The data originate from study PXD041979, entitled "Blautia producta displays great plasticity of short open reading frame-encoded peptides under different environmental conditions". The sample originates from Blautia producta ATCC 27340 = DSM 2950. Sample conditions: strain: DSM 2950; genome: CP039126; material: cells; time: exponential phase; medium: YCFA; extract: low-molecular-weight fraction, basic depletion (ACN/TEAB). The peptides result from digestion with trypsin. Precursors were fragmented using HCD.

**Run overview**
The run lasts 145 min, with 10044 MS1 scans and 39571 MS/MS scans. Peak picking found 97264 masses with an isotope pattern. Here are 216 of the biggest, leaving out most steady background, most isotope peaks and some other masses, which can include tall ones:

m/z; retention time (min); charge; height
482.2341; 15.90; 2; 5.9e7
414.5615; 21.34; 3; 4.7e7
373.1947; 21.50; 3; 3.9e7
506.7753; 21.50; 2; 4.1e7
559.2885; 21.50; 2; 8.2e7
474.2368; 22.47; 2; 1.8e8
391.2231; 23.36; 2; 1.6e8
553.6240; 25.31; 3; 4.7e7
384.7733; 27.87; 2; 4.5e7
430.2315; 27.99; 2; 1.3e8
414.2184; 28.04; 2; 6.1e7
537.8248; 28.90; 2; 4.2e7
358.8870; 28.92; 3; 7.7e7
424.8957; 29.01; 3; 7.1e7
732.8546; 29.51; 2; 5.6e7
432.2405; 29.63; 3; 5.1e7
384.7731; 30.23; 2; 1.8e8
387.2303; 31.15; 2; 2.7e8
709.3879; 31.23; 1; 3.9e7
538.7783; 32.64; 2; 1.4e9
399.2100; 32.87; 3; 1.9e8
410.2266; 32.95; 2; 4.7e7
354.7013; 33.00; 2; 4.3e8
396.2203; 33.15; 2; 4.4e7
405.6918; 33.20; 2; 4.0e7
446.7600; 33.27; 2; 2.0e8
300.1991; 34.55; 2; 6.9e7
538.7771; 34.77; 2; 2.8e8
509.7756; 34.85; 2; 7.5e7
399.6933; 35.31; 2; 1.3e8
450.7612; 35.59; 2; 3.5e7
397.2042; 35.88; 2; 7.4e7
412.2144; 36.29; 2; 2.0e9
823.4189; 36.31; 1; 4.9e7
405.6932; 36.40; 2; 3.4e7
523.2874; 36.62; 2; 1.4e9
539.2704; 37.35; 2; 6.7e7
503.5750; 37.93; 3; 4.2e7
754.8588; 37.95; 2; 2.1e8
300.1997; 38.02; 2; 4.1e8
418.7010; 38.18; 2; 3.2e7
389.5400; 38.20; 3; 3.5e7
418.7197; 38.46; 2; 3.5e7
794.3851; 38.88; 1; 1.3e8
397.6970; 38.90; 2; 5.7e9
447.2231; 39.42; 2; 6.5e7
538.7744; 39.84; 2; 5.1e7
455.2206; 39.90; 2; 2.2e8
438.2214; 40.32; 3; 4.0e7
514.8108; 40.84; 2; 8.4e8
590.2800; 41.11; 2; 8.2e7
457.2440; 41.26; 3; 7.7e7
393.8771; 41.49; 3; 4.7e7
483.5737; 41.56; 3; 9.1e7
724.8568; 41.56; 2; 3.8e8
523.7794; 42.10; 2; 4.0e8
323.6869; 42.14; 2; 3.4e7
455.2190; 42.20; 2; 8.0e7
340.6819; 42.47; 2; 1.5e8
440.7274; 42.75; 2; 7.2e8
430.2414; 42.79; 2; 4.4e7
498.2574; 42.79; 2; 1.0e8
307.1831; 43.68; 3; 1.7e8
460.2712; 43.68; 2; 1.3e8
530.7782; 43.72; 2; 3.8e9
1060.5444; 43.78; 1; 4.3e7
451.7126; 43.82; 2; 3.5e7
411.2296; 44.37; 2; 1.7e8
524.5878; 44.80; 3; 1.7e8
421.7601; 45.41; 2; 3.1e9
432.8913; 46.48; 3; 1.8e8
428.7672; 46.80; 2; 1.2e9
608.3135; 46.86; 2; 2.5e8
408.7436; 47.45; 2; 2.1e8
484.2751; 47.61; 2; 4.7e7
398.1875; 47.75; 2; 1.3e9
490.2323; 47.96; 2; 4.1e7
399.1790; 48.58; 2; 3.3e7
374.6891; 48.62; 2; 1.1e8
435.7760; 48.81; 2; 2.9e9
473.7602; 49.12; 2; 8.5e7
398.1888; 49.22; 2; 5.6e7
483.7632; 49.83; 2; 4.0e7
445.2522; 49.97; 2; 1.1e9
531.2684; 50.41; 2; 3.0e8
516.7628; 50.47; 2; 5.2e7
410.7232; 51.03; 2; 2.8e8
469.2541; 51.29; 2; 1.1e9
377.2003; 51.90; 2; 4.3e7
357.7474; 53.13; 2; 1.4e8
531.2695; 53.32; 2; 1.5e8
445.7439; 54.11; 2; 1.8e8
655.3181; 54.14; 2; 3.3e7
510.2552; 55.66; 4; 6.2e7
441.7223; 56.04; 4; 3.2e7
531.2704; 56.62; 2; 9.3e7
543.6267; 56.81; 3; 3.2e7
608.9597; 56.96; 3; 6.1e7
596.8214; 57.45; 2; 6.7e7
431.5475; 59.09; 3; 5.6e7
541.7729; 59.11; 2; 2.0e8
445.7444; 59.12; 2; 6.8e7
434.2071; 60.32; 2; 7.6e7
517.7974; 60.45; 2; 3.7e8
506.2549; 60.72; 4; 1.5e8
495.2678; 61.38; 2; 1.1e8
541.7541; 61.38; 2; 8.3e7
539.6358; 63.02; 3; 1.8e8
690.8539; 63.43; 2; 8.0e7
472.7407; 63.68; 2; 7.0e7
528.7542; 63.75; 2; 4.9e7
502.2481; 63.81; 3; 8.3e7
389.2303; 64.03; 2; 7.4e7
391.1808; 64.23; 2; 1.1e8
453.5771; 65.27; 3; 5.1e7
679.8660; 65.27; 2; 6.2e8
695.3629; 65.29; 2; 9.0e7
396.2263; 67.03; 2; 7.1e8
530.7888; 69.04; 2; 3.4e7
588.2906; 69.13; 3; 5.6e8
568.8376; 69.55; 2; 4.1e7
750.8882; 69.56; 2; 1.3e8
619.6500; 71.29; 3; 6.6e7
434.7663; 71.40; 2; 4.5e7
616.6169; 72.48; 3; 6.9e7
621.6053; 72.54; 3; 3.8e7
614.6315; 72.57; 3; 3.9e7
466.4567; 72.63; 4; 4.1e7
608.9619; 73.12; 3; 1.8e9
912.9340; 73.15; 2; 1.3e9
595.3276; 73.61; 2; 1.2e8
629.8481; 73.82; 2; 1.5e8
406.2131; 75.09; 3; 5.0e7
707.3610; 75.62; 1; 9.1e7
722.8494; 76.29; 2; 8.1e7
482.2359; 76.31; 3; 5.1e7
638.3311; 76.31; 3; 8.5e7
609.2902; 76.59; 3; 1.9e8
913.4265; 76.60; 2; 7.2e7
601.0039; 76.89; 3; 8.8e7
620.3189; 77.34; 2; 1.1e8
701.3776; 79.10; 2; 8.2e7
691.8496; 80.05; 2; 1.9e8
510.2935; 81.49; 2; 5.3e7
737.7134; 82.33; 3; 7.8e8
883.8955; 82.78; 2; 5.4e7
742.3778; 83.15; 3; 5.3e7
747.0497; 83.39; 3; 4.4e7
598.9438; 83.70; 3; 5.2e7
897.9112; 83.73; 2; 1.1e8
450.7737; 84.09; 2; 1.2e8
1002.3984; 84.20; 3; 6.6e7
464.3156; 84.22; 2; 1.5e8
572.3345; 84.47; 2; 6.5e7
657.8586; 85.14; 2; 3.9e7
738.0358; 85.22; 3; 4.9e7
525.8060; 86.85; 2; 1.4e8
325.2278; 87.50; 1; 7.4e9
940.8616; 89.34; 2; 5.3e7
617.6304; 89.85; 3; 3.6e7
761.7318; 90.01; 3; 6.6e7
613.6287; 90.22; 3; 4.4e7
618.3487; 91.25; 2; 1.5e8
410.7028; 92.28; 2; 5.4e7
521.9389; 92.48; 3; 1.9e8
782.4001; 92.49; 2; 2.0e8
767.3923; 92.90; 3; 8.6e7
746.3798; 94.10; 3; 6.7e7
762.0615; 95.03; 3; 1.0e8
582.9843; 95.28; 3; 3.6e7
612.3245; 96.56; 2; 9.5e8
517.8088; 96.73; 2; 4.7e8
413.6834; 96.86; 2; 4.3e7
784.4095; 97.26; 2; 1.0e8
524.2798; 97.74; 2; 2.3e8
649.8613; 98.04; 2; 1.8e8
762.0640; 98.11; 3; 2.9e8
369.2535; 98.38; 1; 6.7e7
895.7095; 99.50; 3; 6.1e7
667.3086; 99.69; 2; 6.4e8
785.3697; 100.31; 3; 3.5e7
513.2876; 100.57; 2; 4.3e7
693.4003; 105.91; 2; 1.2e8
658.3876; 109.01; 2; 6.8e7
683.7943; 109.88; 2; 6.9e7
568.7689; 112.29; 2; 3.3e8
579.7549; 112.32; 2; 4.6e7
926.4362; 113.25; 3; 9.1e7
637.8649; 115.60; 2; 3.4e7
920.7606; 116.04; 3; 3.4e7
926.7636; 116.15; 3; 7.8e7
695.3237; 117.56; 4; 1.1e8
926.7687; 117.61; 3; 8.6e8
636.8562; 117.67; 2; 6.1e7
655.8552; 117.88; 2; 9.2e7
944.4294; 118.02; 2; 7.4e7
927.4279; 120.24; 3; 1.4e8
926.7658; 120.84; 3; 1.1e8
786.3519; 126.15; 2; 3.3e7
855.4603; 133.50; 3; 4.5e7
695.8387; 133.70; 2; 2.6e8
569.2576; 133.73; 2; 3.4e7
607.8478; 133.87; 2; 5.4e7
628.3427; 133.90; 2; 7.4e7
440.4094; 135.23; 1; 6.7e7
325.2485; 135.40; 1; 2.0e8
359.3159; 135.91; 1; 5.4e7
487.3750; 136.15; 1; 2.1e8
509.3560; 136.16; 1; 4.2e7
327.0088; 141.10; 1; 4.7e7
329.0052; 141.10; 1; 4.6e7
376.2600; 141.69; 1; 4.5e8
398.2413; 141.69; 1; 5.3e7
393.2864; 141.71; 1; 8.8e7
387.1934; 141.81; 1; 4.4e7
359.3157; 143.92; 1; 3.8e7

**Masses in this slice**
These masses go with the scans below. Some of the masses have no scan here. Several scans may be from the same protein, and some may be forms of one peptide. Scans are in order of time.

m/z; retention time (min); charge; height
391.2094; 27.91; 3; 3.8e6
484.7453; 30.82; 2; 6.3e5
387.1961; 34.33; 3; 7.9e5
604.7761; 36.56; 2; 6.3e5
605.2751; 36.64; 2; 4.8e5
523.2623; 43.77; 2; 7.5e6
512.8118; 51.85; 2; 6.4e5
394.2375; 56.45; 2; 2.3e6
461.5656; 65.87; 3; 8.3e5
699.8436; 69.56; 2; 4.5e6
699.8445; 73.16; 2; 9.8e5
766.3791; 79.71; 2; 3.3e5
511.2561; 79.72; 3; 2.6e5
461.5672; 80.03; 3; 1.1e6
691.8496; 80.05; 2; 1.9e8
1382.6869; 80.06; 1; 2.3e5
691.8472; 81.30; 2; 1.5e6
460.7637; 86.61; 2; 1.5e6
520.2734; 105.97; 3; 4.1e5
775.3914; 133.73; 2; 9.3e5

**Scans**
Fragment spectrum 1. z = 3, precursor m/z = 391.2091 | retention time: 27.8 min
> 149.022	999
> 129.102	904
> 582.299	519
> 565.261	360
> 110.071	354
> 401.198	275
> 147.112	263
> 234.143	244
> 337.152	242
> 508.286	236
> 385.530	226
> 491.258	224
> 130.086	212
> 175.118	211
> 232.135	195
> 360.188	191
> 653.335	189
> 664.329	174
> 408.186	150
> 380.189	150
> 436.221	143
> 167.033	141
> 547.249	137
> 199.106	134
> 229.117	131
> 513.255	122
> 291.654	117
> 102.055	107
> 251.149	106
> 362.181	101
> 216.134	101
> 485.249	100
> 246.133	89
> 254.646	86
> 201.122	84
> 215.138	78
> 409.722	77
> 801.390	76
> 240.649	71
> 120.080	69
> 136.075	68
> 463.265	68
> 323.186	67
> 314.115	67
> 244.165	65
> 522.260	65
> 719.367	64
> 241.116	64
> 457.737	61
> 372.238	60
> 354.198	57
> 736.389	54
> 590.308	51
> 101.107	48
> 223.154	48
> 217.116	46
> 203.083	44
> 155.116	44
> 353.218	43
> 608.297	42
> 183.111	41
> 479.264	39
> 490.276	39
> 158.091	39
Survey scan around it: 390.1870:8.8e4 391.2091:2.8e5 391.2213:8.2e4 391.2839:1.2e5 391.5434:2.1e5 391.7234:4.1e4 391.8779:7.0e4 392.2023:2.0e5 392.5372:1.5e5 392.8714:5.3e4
What each peak is: 101.107: a1; 102.055: Imm-E; 110.071: Imm-H; 129.102: y1-H2O; 130.086: y1-NH3; 147.112: y1; 201.122: int. VE-CO; 203.083: int. VC; 216.134: y2-H2O; 217.116: y2-NH3; 223.154: int. LH-CO; 229.117: int. VE; 234.143: y2; 241.116: b2-NH3; 246.133: b4-NH3(2+); 251.149: int. LH; 254.646: b4(2+); 337.152: y3; 353.218: b3-H2O; 354.198: b3-NH3; 360.188: b6-NH3(2+); 362.181: int. ELH-H2O; 380.189: int. ELH; 385.530: precursor-NH3(3+); 401.198: y7(2+); 409.722: b7-NH3(2+); 436.221: y4; 457.737: y8(2+); 490.276: b4-H2O; 491.258: b4-NH3; 508.286: b4; 513.255: b9(2+); 522.260: y9(2+); 547.249: y5-H2O; 565.261: y5; 664.329: y6; 719.367: b6-NH3; 736.389: b6; 801.390: y7
Best candidate: KELHVEVCSK (probable, 90%)
From: Large ribosomal subunit protein bL31 (rpmE, A0ABX6JH68)

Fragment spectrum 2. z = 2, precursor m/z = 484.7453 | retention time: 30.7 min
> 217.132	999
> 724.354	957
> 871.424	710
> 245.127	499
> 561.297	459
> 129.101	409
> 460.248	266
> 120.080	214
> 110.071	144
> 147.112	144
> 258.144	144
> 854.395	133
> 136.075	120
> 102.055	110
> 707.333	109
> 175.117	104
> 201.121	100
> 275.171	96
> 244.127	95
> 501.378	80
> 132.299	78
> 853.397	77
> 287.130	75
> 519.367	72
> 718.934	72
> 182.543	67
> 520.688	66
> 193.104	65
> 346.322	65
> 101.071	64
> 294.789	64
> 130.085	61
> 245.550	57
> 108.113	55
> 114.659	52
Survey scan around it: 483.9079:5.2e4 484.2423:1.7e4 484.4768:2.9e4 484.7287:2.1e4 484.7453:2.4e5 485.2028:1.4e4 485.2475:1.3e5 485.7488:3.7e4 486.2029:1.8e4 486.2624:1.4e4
What each peak is: 101.071: Imm-Q; 120.080: Imm-F; 129.101: y1-H2O; 130.085: y1-NH3; 136.075: Imm-Y; 147.112: y1; 217.132: a2; 245.127: b2; 258.144: y2-NH3; 275.171: y2; 460.248: y4; 561.297: y5; 707.333: y6-NH3; 724.354: y6; 854.395: y7-NH3; 871.424: y7
Best candidate: PFYTGQQK (secure, 99%)
From: Large ribosomal subunit protein bL31 (rpmE, A0ABX6JH68)

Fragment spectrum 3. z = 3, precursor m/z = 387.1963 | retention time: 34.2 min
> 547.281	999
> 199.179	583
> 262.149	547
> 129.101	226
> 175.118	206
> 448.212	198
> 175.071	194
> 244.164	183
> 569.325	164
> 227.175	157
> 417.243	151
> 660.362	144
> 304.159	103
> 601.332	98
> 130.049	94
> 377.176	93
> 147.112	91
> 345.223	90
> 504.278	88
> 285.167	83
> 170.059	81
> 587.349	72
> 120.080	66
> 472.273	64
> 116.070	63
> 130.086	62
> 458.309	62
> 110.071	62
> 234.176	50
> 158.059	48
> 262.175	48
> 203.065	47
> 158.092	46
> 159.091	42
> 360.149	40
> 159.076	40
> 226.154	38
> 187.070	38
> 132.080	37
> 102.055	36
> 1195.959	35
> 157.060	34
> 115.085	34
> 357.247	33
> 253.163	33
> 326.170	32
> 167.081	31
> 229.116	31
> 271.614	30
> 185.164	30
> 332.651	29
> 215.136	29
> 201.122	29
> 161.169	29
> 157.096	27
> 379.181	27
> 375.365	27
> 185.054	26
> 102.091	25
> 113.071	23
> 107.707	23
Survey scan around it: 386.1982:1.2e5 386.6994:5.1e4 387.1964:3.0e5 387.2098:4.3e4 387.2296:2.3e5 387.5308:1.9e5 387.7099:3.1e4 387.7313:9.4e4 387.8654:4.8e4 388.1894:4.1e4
What each peak is: 102.055: Imm-E; 158.092: b2(2+); 159.091: Imm-W; 175.118: y1; 271.614: b4-NH3(2+); 304.159: y2; 417.243: y3; 504.278: y4; 601.332: y5
Best candidate: WKEDPSIER (probable, 90%)
From: DegV family protein (GXM18_06475, A0ABX6J8L7)
Probable second peptide in the scan: IIVADSR (2+), giving 227.175: b2; 262.149: y2; 377.176: y3; 448.212: y4; 547.281: y5; 660.362: y6

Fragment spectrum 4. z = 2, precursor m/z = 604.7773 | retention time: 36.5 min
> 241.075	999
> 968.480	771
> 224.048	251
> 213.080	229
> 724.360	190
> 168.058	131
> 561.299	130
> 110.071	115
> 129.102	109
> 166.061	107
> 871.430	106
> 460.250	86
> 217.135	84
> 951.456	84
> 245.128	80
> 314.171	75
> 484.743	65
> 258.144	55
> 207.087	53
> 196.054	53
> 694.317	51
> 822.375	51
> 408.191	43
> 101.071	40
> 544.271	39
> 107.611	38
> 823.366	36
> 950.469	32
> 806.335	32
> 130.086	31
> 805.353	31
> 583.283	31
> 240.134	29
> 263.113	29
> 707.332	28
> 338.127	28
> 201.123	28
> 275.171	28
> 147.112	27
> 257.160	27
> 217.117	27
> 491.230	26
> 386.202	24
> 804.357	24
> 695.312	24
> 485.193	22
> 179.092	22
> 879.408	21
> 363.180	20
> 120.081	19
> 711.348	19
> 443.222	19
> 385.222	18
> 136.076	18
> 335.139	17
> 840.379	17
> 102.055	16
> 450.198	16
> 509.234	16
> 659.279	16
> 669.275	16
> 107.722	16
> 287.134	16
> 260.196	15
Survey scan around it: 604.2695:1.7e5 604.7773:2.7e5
Compared with scan 2, this peptide measures about 240.06 Da heavier. The peaks in common include scan 2's y1, y2, y4, y5, y6 and y7. Shifted by that mass: that scan's b2 to 485.193 (b4 here).
What each peak is: 101.071: Imm-Q; 110.071: Imm-H; 120.081: Imm-F; 129.102: y1-H2O; 130.086: y1-NH3; 136.076: Imm-Y; 147.112: y1; 213.080: a2; 217.135: int. PF-CO; 241.075: b2; 245.128: int. PF; 257.160: y2-H2O; 258.144: y2-NH3; 275.171: y2; 287.134: int. TGQ; 338.127: b3; 386.202: y3-NH3; 408.191: int. PFY; 443.222: y4-NH3; 450.198: int. YTGQ; 460.250: y4; 484.743: y8(2+); 485.193: b4; 544.271: y5-NH3; 561.299: y5; 694.317: int. PFYTGQ; 707.332: y6-NH3; 724.360: y6; 871.430: y7; 950.469: y8-H2O; 951.456: y8-NH3; 968.480: y8
Best candidate: CHPFYTGQQK (probable, 90%)
From: Large ribosomal subunit protein bL31 (rpmE, A0ABX6JH68)

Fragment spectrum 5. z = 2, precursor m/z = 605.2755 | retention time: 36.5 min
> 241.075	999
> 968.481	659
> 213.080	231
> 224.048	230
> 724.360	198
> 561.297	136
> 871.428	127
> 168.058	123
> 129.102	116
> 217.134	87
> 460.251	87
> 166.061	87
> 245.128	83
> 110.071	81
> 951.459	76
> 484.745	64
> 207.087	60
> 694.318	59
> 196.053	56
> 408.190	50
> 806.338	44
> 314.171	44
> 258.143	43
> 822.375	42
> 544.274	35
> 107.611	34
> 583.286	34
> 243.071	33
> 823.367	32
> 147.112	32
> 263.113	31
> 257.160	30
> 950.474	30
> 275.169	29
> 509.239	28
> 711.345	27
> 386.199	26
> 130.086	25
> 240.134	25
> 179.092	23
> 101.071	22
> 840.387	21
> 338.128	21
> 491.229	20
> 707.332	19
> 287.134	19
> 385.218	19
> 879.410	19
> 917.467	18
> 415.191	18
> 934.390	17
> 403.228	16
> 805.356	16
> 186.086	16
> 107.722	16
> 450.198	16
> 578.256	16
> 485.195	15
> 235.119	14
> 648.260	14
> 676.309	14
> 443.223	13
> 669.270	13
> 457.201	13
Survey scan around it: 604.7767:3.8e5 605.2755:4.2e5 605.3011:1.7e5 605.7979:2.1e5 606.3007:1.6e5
What each peak is: 101.071: Imm-Q; 110.071: Imm-H; 129.102: y1-H2O; 130.086: y1-NH3; 147.112: y1; 186.086: int. GQ; 213.080: a2; 217.134: int. PF-CO; 235.119: int. HP; 241.075: b2; 245.128: int. PF; 257.160: y2-H2O; 258.143: y2-NH3; 275.169: y2; 287.134: int. TGQ; 338.128: b3; 385.218: y3-H2O; 386.199: y3-NH3; 403.228: y3; 408.190: int. PFY; 415.191: int. TGQQ; 443.223: y4-NH3; 450.198: int. YTGQ; 457.201: a4; 460.251: y4; 484.745: y8(2+); 485.195: b4; 509.239: int. PFYT; 544.274: y5-NH3; 561.297: y5; 648.260: b5; 694.318: int. PFYTGQ; 707.332: y6-NH3; 724.360: y6; 871.428: y7; 934.390: b8; 950.474: y8-H2O; 951.459: y8-NH3; 968.481: y8
Best candidate: CHPFYTGQQK isolated at M+1 (probable, 90%)
From: Large ribosomal subunit protein bL31 (rpmE, A0ABX6JH68)

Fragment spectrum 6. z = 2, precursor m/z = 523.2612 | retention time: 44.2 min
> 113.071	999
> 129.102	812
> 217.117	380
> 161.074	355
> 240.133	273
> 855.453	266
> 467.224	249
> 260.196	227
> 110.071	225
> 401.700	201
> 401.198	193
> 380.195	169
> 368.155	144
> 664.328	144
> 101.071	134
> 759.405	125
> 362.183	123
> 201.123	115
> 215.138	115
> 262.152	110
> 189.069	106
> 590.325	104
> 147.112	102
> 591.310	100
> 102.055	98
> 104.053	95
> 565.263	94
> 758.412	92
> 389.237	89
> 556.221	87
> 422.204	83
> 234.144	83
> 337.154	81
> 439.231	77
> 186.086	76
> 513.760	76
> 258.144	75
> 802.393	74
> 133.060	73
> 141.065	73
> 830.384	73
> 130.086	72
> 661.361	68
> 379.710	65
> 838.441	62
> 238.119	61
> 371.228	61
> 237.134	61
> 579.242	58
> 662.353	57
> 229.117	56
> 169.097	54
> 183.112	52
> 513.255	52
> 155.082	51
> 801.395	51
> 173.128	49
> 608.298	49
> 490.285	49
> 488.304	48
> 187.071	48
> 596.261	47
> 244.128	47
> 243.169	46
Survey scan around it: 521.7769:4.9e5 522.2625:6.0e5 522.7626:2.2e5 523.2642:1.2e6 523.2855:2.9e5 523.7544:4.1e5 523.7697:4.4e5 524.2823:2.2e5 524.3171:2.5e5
What each peak is: 102.055: a1; 110.071: Imm-H; 129.102: y1-H2O; 130.086: y1-NH3; 147.112: y1; 215.138: a2; 217.117: y2-NH3; 234.144: y2; 240.133: b4(2+); 337.154: y3; 362.183: b3-H2O; 380.195: b3; 401.198: y7(2+); 401.700: y7(2+)+i; 513.255: precursor-H2O(2+); 513.760: precursor-H2O(2+)+i; 565.263: y5; 608.298: b5; 664.328: y6; 801.395: y7; 802.393: y7+i
Best candidate: ELHVEVCSK isolated at M+2 (probable, 85%); else other (outside chance, 15%)
From: Large ribosomal subunit protein bL31 (rpmE, A0ABX6JH68)

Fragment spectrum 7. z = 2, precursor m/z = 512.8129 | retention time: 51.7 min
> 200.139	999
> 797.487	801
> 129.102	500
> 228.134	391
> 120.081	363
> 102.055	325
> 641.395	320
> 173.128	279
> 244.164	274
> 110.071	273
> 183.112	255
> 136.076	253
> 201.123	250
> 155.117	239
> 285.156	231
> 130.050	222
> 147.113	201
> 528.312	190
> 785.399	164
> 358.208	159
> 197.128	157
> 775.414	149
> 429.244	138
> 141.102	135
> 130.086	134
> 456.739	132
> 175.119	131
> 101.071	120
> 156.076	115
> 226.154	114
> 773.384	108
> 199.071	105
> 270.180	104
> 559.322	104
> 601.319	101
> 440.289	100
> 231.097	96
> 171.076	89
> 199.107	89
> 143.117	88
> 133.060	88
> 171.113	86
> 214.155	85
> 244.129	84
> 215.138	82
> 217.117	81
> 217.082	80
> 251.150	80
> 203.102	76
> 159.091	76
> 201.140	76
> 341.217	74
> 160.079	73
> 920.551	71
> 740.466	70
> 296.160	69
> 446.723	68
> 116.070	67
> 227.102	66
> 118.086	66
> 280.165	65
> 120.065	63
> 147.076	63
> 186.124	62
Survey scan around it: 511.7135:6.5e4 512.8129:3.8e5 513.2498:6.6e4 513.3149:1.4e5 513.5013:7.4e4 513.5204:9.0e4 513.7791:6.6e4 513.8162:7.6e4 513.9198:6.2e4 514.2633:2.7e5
What each peak is: 129.102: y1-H2O; 130.086: y1-NH3; 147.113: y1; 200.139: a2; 201.140: a2+i; 226.154: y2-H2O; 228.134: b2; 244.164: y2; 270.180: int. IGV; 285.156: b3; 358.208: y3; 429.244: y4; 528.312: y5; 641.395: y6; 740.466: y7; 797.487: y8
Best candidate: NIGVIVANPK (secure, 99%)
From: Cell division protein FtsI (GXM18_26555, A0ABX6JGX0)

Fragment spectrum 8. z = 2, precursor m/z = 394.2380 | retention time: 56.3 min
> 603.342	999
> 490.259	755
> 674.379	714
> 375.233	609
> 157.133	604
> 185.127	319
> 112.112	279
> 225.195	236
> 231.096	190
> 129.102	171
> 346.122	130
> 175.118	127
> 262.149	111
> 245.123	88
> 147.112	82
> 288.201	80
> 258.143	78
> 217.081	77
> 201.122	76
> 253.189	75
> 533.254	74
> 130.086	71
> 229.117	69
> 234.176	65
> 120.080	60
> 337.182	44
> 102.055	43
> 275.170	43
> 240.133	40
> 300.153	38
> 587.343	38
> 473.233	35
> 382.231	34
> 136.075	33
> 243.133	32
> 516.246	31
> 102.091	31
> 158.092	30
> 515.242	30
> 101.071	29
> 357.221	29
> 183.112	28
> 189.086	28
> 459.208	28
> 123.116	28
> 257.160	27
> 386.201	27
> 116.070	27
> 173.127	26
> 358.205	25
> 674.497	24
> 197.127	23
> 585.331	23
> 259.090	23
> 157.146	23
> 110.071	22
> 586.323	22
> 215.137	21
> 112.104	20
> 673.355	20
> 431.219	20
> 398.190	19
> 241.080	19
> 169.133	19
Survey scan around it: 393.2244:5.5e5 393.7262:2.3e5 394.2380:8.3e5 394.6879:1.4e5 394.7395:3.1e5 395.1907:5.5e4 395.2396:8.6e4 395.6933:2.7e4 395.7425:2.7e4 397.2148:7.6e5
What each peak is: 157.133: a2; 158.092: y1-NH3; 173.127: int. IS-CO; 175.118: y1; 183.112: int. IS-H2O; 185.127: b2; 201.122: int. IS; 229.117: int. ID; 245.123: y2-NH3; 262.149: y2; 300.153: int. AID; 357.221: y3-H2O; 358.205: y3-NH3; 375.233: y3; 473.233: y4-NH3; 490.259: y4; 585.331: y5-H2O; 603.342: y5; 674.379: y6
Best candidate: LAIDISR (secure, 99%)
From: Helix-turn-helix transcriptional regulator (GXM18_25975, A0ABX6JEK7)

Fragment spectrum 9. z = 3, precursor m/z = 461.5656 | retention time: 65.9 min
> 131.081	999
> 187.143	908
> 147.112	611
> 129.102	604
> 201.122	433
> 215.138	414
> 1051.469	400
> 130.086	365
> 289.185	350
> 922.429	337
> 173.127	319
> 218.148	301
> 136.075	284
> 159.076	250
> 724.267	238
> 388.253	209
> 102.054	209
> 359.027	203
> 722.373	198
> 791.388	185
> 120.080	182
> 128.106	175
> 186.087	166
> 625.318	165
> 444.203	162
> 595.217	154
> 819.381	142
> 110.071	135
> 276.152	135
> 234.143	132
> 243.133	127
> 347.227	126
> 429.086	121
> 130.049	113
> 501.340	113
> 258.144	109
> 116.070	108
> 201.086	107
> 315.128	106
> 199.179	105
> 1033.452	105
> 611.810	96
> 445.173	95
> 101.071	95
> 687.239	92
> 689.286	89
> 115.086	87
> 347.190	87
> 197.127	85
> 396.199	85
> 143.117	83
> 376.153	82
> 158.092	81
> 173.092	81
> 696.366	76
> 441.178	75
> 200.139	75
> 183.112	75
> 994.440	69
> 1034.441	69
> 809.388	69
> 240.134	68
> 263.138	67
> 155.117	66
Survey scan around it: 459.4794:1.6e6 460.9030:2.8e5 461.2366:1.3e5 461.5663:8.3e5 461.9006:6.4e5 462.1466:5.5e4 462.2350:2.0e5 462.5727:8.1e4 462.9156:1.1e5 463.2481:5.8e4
What each peak is: 102.054: Imm-E; 129.102: y1-H2O; 130.086: y1-NH3; 136.075: Imm-Y; 147.112: y1; 173.127: a2; 183.112: b2-H2O; 201.122: b2; 234.143: y2; 347.227: y3; 396.199: y7-H2O(2+); 445.173: int. EMSP; 625.318: y5; 722.373: y6; 791.388: y7-H2O; 922.429: y8-H2O; 1051.469: y9-H2O
Best candidate: VTIEMSPYDLSK (secure, 99%)
From: Translation initiation factor IF-1 (infA, A0ABX6JG12)

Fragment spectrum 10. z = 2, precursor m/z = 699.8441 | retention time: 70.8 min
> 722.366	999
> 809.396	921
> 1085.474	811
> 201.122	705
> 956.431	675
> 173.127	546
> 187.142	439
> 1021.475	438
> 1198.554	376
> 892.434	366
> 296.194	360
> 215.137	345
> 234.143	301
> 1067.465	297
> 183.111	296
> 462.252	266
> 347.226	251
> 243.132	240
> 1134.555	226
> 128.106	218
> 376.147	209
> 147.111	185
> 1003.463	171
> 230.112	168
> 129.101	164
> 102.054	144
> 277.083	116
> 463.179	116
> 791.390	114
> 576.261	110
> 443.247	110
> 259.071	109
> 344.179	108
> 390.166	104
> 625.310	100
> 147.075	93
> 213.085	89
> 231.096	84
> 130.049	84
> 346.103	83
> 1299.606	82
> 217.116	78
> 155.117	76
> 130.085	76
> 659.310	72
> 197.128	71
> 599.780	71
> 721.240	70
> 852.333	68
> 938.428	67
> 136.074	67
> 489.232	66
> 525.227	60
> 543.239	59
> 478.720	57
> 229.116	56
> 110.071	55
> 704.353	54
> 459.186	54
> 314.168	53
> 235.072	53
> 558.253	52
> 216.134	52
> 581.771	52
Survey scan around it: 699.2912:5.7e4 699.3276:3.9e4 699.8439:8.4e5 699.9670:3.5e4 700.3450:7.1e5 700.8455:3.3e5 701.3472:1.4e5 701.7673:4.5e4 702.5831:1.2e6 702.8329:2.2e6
Compared with scan 9, the neutral mass is about 16.00 Da heavier. The peaks in common include scan 9's b2, y1, y2, y3, y5 and y6.
What each peak is: 102.054: Imm-E; 129.101: y1-H2O; 130.085: y1-NH3; 136.074: Imm-Y; 147.111: y1; 173.127: a2; 183.111: b2-H2O; 187.142: int. TI-CO; 197.128: int. TI-H2O; 201.122: b2; 215.137: int. TI; 216.134: y2-H2O; 217.116: y2-NH3; 229.116: int. DL; 234.143: y2; 235.072: int. M[Oxidation]S; 243.132: int. IE; 259.071: int. EM[Oxidation]-H2O; 277.083: int. EM[Oxidation]; 296.194: b3-H2O; 344.179: int. TIE; 347.226: y3; 376.147: int. PYD; 390.166: int. IEM[Oxidation]; 443.247: b4; 462.252: y4; 463.179: int. SPYD; 478.720: y8(2+); 489.232: int. PYDL; 543.239: y9(2+); 576.261: int. PYDLS; 599.780: y10(2+); 625.310: y5; 704.353: y6-H2O; 722.366: y6; 791.390: y7-H2O; 809.396: y7; 892.434: y8-CH4SO; 938.428: y8-H2O; 956.431: y8; 1021.475: y9-CH4SO; 1067.465: y9-H2O; 1085.474: y9; 1134.555: y10-CH4SO; 1198.554: y10; 1299.606: y11
Best candidate: VTIEM[Oxidation]SPYDLSK (secure, 99%)
From: Translation initiation factor IF-1 (infA, A0ABX6JG12)

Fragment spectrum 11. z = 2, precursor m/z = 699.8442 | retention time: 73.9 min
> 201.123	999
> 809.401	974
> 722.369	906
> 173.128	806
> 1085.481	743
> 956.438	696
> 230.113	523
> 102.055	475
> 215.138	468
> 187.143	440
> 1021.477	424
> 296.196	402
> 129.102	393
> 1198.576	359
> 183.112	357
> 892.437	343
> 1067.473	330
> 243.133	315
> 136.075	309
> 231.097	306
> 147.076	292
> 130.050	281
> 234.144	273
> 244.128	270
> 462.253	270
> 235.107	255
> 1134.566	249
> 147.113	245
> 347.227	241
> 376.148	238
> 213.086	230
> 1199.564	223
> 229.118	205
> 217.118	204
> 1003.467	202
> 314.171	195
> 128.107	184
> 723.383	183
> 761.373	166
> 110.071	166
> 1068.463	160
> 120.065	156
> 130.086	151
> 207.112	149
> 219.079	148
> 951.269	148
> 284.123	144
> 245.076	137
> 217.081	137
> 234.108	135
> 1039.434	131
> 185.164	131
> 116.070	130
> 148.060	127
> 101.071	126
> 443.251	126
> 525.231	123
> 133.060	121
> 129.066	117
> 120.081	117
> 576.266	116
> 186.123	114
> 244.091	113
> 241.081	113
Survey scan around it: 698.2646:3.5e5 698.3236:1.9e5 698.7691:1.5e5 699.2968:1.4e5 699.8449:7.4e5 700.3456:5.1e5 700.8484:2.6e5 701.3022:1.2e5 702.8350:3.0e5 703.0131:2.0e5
Same precursor as scan 10, but 3 min later. Shared peaks include that scan's y1, y2, y3, y4, y6, y7, y8 and y9.
What each peak is: 102.055: Imm-E; 129.102: y1-H2O; 130.086: y1-NH3; 136.075: Imm-Y; 147.113: y1; 173.128: a2; 183.112: b2-H2O; 187.143: int. TI-CO; 201.123: b2; 215.138: int. TI; 217.118: y2-NH3; 229.118: int. DL; 234.144: y2; 243.133: int. IE; 296.196: b3-H2O; 347.227: y3; 376.148: int. PYD; 443.251: b4; 462.253: y4; 576.266: int. PYDLS; 722.369: y6; 809.401: y7; 892.437: y8-CH4SO; 956.438: y8; 1021.477: y9-CH4SO; 1067.473: y9-H2O; 1085.481: y9; 1134.566: y10-CH4SO
Best candidate: VTIEM[Oxidation]SPYDLSK (secure, 99%)
From: Translation initiation factor IF-1 (infA, A0ABX6JG12)

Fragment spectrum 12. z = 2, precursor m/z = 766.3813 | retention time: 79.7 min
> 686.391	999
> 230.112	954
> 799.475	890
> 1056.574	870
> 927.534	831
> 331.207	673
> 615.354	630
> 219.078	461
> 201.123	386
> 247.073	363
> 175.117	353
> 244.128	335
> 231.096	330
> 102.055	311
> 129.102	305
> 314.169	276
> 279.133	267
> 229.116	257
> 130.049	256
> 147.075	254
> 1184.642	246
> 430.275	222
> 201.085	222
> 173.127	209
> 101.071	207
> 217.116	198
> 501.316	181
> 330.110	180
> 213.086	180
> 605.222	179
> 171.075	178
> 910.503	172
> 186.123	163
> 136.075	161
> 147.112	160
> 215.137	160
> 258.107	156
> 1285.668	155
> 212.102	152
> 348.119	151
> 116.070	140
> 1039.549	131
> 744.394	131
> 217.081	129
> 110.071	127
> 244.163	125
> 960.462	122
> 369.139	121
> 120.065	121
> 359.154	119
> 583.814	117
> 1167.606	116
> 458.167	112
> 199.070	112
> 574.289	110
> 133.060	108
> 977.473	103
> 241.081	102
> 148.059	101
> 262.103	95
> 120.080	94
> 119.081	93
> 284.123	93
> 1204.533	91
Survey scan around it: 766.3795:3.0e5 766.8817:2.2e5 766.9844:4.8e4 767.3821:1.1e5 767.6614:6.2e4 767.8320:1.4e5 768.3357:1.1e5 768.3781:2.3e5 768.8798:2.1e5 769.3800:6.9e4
What each peak is: 101.071: Imm-Q; 102.055: Imm-E; 175.117: y1; 212.102: int. TQ-H2O; 219.078: a2; 230.112: int. TQ; 247.073: b2; 258.107: int. QE; 330.110: b3-H2O; 331.207: y3; 348.119: b3; 359.154: int. TQE; 430.275: y4; 458.167: b4-H2O; 501.316: y5; 583.814: y11-H2O(2+); 605.222: b5; 615.354: y6; 686.391: y7; 799.475: y8; 910.503: y9-NH3; 927.534: y9; 1039.549: y10-NH3; 1056.574: y10; 1167.606: y11-NH3; 1184.642: y11; 1285.668: y12
Best candidate: DMTQEQLANAVGVR (secure, 99%)
From: Helix-turn-helix transcriptional regulator (GXM18_25975, A0ABX6JEK7)

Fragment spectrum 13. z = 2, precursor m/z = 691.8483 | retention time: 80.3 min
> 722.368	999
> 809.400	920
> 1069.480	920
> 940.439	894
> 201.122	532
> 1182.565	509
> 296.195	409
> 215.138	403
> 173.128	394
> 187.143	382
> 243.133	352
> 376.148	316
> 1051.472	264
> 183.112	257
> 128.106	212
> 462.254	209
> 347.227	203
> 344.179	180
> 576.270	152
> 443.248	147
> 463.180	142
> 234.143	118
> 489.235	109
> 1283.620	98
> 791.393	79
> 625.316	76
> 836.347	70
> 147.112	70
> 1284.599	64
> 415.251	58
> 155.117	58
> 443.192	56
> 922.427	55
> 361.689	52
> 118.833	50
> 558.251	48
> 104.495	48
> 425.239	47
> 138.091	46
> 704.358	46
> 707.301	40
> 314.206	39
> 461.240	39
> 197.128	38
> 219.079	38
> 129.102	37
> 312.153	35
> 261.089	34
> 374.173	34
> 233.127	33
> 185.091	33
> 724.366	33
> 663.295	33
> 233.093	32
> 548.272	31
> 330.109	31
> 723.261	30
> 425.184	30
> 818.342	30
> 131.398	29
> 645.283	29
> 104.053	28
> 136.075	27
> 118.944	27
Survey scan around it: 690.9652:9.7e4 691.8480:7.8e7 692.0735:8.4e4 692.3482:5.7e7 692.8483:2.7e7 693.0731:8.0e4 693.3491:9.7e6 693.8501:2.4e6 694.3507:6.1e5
Same neutral mass as scan 9, in a different charge state, but 14 min later. Recurring here: that scan's b2, y1, y2, y3, y5 and y6.
What each peak is: 104.053: Imm-M; 129.102: y1-H2O; 136.075: Imm-Y; 147.112: y1; 173.128: a2; 183.112: b2-H2O; 185.091: int. SP; 187.143: int. TI-CO; 197.128: int. TI-H2O; 201.122: b2; 215.138: int. TI; 219.079: int. MS; 233.093: int. EM-CO; 234.143: y2; 243.133: int. IE; 261.089: int. EM; 296.195: b3-H2O; 314.206: b3; 344.179: int. TIE; 347.227: y3; 361.689: y6(2+); 374.173: int. IEM; 376.148: int. PYD; 415.251: a4; 425.239: b4-H2O; 443.248: b4; 462.254: y4; 463.180: int. SPYD; 489.235: int. PYDL; 625.316: y5; 704.358: y6-H2O; 722.368: y6; 791.393: y7-H2O; 809.400: y7; 922.427: y8-H2O; 940.439: y8; 1051.472: y9-H2O; 1069.480: y9; 1182.565: y10; 1283.620: y11
Best candidate: VTIEMSPYDLSK (secure, 99%)
From: Translation initiation factor IF-1 (infA, A0ABX6JG12)

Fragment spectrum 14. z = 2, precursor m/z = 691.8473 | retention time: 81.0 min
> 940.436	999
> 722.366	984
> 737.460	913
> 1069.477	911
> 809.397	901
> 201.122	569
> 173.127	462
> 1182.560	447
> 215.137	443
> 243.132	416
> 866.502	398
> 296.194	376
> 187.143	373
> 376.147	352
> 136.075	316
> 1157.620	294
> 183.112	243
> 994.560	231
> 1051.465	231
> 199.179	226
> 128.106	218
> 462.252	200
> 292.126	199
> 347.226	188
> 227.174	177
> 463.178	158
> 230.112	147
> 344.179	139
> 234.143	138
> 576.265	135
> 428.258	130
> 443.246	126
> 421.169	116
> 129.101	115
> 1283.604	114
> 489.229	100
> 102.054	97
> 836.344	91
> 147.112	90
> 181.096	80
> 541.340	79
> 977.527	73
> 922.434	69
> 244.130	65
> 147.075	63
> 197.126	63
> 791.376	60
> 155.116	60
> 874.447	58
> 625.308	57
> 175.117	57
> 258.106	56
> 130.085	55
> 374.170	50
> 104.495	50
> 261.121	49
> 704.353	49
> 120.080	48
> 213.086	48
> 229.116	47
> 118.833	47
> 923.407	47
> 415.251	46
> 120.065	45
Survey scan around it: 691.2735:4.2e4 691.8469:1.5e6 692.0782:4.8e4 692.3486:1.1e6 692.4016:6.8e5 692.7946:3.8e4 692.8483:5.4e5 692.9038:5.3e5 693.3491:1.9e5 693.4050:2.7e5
The same precursor as scan 13. Recurring here: scan 13's y4, y5, y6, y7, y8, y9, y10 and y11.
What each peak is: 102.054: Imm-E; 129.101: y1-H2O; 130.085: y1-NH3; 136.075: Imm-Y; 147.112: y1; 173.127: a2; 183.112: b2-H2O; 187.143: int. TI-CO; 197.126: int. TI-H2O; 201.122: b2; 215.137: int. TI; 229.116: int. DL; 234.143: y2; 243.132: int. IE; 261.121: int. PY; 296.194: b3-H2O; 344.179: int. TIE; 347.226: y3; 374.170: int. IEM; 376.147: int. PYD; 415.251: a4; 443.246: b4; 462.252: y4; 463.178: int. SPYD; 489.229: int. PYDL; 576.265: int. PYDLS; 625.308: y5; 704.353: y6-H2O; 722.366: y6; 809.397: y7; 922.434: y8-H2O; 923.407: y8-NH3; 940.436: y8; 1051.465: y9-H2O; 1069.477: y9; 1182.560: y10; 1283.604: y11
Best candidate: VTIEMSPYDLSK (secure, 99%)
From: Translation initiation factor IF-1 (infA, A0ABX6JG12)

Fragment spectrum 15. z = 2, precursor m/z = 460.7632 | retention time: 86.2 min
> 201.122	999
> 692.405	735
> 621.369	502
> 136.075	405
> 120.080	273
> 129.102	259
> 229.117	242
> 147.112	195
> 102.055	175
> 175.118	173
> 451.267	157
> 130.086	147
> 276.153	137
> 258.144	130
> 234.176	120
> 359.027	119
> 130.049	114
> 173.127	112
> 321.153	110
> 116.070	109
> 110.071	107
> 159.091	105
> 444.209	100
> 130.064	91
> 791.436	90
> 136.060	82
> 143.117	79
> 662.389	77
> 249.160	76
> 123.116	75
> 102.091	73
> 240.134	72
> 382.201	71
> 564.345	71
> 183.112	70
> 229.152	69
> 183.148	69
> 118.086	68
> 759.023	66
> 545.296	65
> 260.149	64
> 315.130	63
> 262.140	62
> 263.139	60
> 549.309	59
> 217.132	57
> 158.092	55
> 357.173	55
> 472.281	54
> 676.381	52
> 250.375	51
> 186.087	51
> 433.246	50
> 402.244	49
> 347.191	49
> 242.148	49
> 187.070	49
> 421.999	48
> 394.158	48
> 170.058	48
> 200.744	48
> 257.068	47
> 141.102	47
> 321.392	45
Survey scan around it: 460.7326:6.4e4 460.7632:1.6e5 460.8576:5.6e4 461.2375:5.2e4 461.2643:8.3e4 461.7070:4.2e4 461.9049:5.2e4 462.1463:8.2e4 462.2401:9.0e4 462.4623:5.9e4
What each peak is: 136.075: Imm-Y; 158.092: y1-NH3; 175.118: y1; 201.122: a2; 229.117: b2; 242.148: int. LAG; 321.153: y2-NH3; 357.173: b4; 451.267: y3; 564.345: y4; 621.369: y5; 692.405: y6
Best candidate: DLAGILYR (secure, 98%)
From: HD domain-containing protein (GXM18_20890, A0ABX6JGP0)

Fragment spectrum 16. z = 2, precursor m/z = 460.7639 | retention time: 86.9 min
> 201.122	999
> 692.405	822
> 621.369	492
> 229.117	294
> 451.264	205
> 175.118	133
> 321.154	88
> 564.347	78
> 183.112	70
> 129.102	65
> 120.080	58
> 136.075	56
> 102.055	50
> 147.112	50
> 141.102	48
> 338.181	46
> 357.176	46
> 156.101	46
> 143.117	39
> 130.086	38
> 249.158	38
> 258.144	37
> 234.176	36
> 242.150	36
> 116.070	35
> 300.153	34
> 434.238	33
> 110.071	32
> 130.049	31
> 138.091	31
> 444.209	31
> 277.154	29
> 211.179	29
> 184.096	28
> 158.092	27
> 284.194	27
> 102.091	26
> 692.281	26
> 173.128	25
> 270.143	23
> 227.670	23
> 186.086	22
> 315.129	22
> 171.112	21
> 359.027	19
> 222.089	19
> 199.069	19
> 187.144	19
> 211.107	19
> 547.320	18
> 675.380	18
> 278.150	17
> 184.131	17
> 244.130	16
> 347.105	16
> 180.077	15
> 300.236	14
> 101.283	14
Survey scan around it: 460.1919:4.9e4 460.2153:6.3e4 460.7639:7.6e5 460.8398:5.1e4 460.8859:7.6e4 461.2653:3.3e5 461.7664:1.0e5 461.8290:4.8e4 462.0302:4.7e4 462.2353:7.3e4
The same precursor as scan 15. The peaks in common include scan 15's b2, b4, y1, y3, y4, y5 and y6.
What each peak is: 136.075: Imm-Y; 143.117: int. GI-CO; 158.092: y1-NH3; 171.112: int. GI; 175.118: y1; 201.122: a2; 211.107: b2-H2O; 229.117: b2; 242.150: int. LAG; 249.158: int. LY-CO; 277.154: int. LY; 284.194: int. GIL; 300.153: b3; 321.154: y2-NH3; 338.181: y2; 357.176: b4; 434.238: y3-NH3; 451.264: y3; 547.320: y4-NH3; 564.347: y4; 621.369: y5; 675.380: y6-NH3; 692.405: y6
Best candidate: DLAGILYR (secure, 99%)
From: HD domain-containing protein (GXM18_20890, A0ABX6JGP0)

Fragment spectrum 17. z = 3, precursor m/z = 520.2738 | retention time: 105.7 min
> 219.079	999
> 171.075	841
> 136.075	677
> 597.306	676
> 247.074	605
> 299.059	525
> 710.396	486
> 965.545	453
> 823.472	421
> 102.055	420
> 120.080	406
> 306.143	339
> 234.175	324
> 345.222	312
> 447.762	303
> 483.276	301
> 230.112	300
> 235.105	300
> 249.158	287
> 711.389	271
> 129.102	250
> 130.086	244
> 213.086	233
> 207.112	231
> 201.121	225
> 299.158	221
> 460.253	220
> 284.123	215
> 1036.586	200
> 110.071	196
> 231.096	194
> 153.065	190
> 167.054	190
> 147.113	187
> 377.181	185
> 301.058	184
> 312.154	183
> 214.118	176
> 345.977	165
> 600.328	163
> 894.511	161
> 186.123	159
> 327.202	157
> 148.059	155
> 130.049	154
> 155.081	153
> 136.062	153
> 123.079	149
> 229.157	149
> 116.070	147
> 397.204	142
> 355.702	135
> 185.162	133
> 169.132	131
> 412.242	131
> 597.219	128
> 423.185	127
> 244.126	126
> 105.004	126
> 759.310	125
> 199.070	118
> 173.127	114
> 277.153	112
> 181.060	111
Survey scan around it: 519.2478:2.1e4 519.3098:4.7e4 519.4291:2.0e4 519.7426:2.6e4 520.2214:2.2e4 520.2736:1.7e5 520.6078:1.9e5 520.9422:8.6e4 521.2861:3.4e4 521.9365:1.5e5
What each peak is: 110.071: Imm-H; 136.075: Imm-Y; 207.112: int. YA-CO; 214.118: int. AAA; 219.079: a2; 235.105: int. YA; 247.074: b2; 249.158: int. IY-CO; 277.153: int. IY; 299.158: y5(2+); 306.143: int. YAA; 327.202: int. AAAL; 345.222: y3; 355.702: y6(2+); 377.181: int. YAAA; 412.242: y7(2+); 447.762: y8(2+); 460.253: y4; 483.276: y9(2+); 597.306: y5; 600.328: y11(2+); 710.396: y6; 823.472: y7; 894.511: y8; 965.545: y9; 1036.586: y10
Best candidate: DMIYAAALLHDIGR (secure, 99%)
From: HD domain-containing protein (GXM18_20890, A0ABX6JGP0)

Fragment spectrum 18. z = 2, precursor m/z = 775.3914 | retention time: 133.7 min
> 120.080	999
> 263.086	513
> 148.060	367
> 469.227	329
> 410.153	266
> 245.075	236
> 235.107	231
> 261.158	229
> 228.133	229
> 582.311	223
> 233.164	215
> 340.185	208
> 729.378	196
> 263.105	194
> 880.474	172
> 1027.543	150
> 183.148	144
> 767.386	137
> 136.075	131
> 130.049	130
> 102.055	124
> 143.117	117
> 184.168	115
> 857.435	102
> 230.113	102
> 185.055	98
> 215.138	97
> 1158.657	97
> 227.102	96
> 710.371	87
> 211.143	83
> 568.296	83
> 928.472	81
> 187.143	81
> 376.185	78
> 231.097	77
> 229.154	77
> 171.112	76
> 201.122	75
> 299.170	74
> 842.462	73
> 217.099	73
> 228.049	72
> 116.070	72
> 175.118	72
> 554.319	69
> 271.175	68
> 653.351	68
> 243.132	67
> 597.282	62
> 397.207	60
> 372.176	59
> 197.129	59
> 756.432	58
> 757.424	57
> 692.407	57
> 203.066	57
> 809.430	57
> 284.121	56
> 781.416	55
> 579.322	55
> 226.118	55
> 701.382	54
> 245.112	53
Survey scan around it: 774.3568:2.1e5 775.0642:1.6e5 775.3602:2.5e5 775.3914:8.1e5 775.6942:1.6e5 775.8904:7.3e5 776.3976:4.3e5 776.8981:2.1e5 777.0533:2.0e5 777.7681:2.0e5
What each peak is: 102.055: Imm-E; 120.080: Imm-F; 130.049: y1-H2O; 143.117: a2; 148.060: y1; 171.112: b2; 183.148: int. PI-CO; 211.143: int. PI; 215.138: int. IE-CO; 226.118: int. GAP; 228.133: b3; 233.164: int. IF-CO; 243.132: int. IE; 245.075: y2-H2O; 261.158: int. IF; 263.086: y2; 271.175: a4; 299.170: b4; 340.185: int. PIE; 372.176: int. IEE; 376.185: int. IFD; 410.153: y3; 469.227: int. PIEE; 582.311: int. PIEEI; 729.378: int. PIEEIF; 767.386: b8; 880.474: b9; 1027.543: b10
Best candidate: AVGAPIEEIFIFDE (secure, 99%)
From: Helix-turn-helix transcriptional regulator (GXM18_25975, A0ABX6JEK7)

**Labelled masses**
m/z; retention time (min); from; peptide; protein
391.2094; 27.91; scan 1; KELHVEVCSK; rpmE
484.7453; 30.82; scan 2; PFYTGQQK; rpmE
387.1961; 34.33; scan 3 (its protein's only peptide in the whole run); WKEDPSIER; DegV family protein (A0ABX6J8L7) (rests on one peptide)
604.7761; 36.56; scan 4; CHPFYTGQQK; rpmE
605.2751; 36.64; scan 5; CHPFYTGQQK isolated at M+1; rpmE
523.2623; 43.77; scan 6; ELHVEVCSK isolated at M+2; rpmE
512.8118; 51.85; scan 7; NIGVIVANPK; Cell division protein FtsI (A0ABX6JGX0)
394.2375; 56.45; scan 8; LAIDISR; Helix-turn-helix transcriptional regulator (A0ABX6JEK7)
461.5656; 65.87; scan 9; VTIEMSPYDLSK; infA
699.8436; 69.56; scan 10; VTIEM[Oxidation]SPYDLSK; infA
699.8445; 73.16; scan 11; VTIEM[Oxidation]SPYDLSK; infA
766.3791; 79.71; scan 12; DMTQEQLANAVGVR; Helix-turn-helix transcriptional regulator (A0ABX6JEK7)
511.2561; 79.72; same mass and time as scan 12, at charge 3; DMTQEQLANAVGVR; Helix-turn-helix transcriptional regulator (A0ABX6JEK7)
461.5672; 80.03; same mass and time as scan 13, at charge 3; VTIEMSPYDLSK; infA
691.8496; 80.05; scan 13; VTIEMSPYDLSK; infA
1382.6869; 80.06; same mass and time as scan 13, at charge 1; VTIEMSPYDLSK; infA
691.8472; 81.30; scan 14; VTIEMSPYDLSK; infA
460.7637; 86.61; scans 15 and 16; DLAGILYR; HD domain-containing protein (A0ABX6JGP0)
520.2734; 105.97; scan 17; DMIYAAALLHDIGR; HD domain-containing protein (A0ABX6JGP0)
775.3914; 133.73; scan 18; AVGAPIEEIFIFDE; Helix-turn-helix transcriptional regulator (A0ABX6JEK7)

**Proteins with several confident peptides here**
- Scans 1, 2, 4, 5 and 6: 4 peptides of Large ribosomal subunit protein bL31 (rpmE, A0ABX6JH68). These scans cover residues 29-48 of its 67 residues.
- Scans 8, 12 and 18: 3 peptides of Helix-turn-helix transcriptional regulator (GXM18_25975, A0ABX6JEK7). These scans cover residues 18-31 and 49-69 of its 69 residues.
- Scans 15, 16 and 17: 2 peptides of HD domain-containing protein (GXM18_20890, A0ABX6JGP0). These scans cover residues 58-71 and 123-130 of its 160 residues.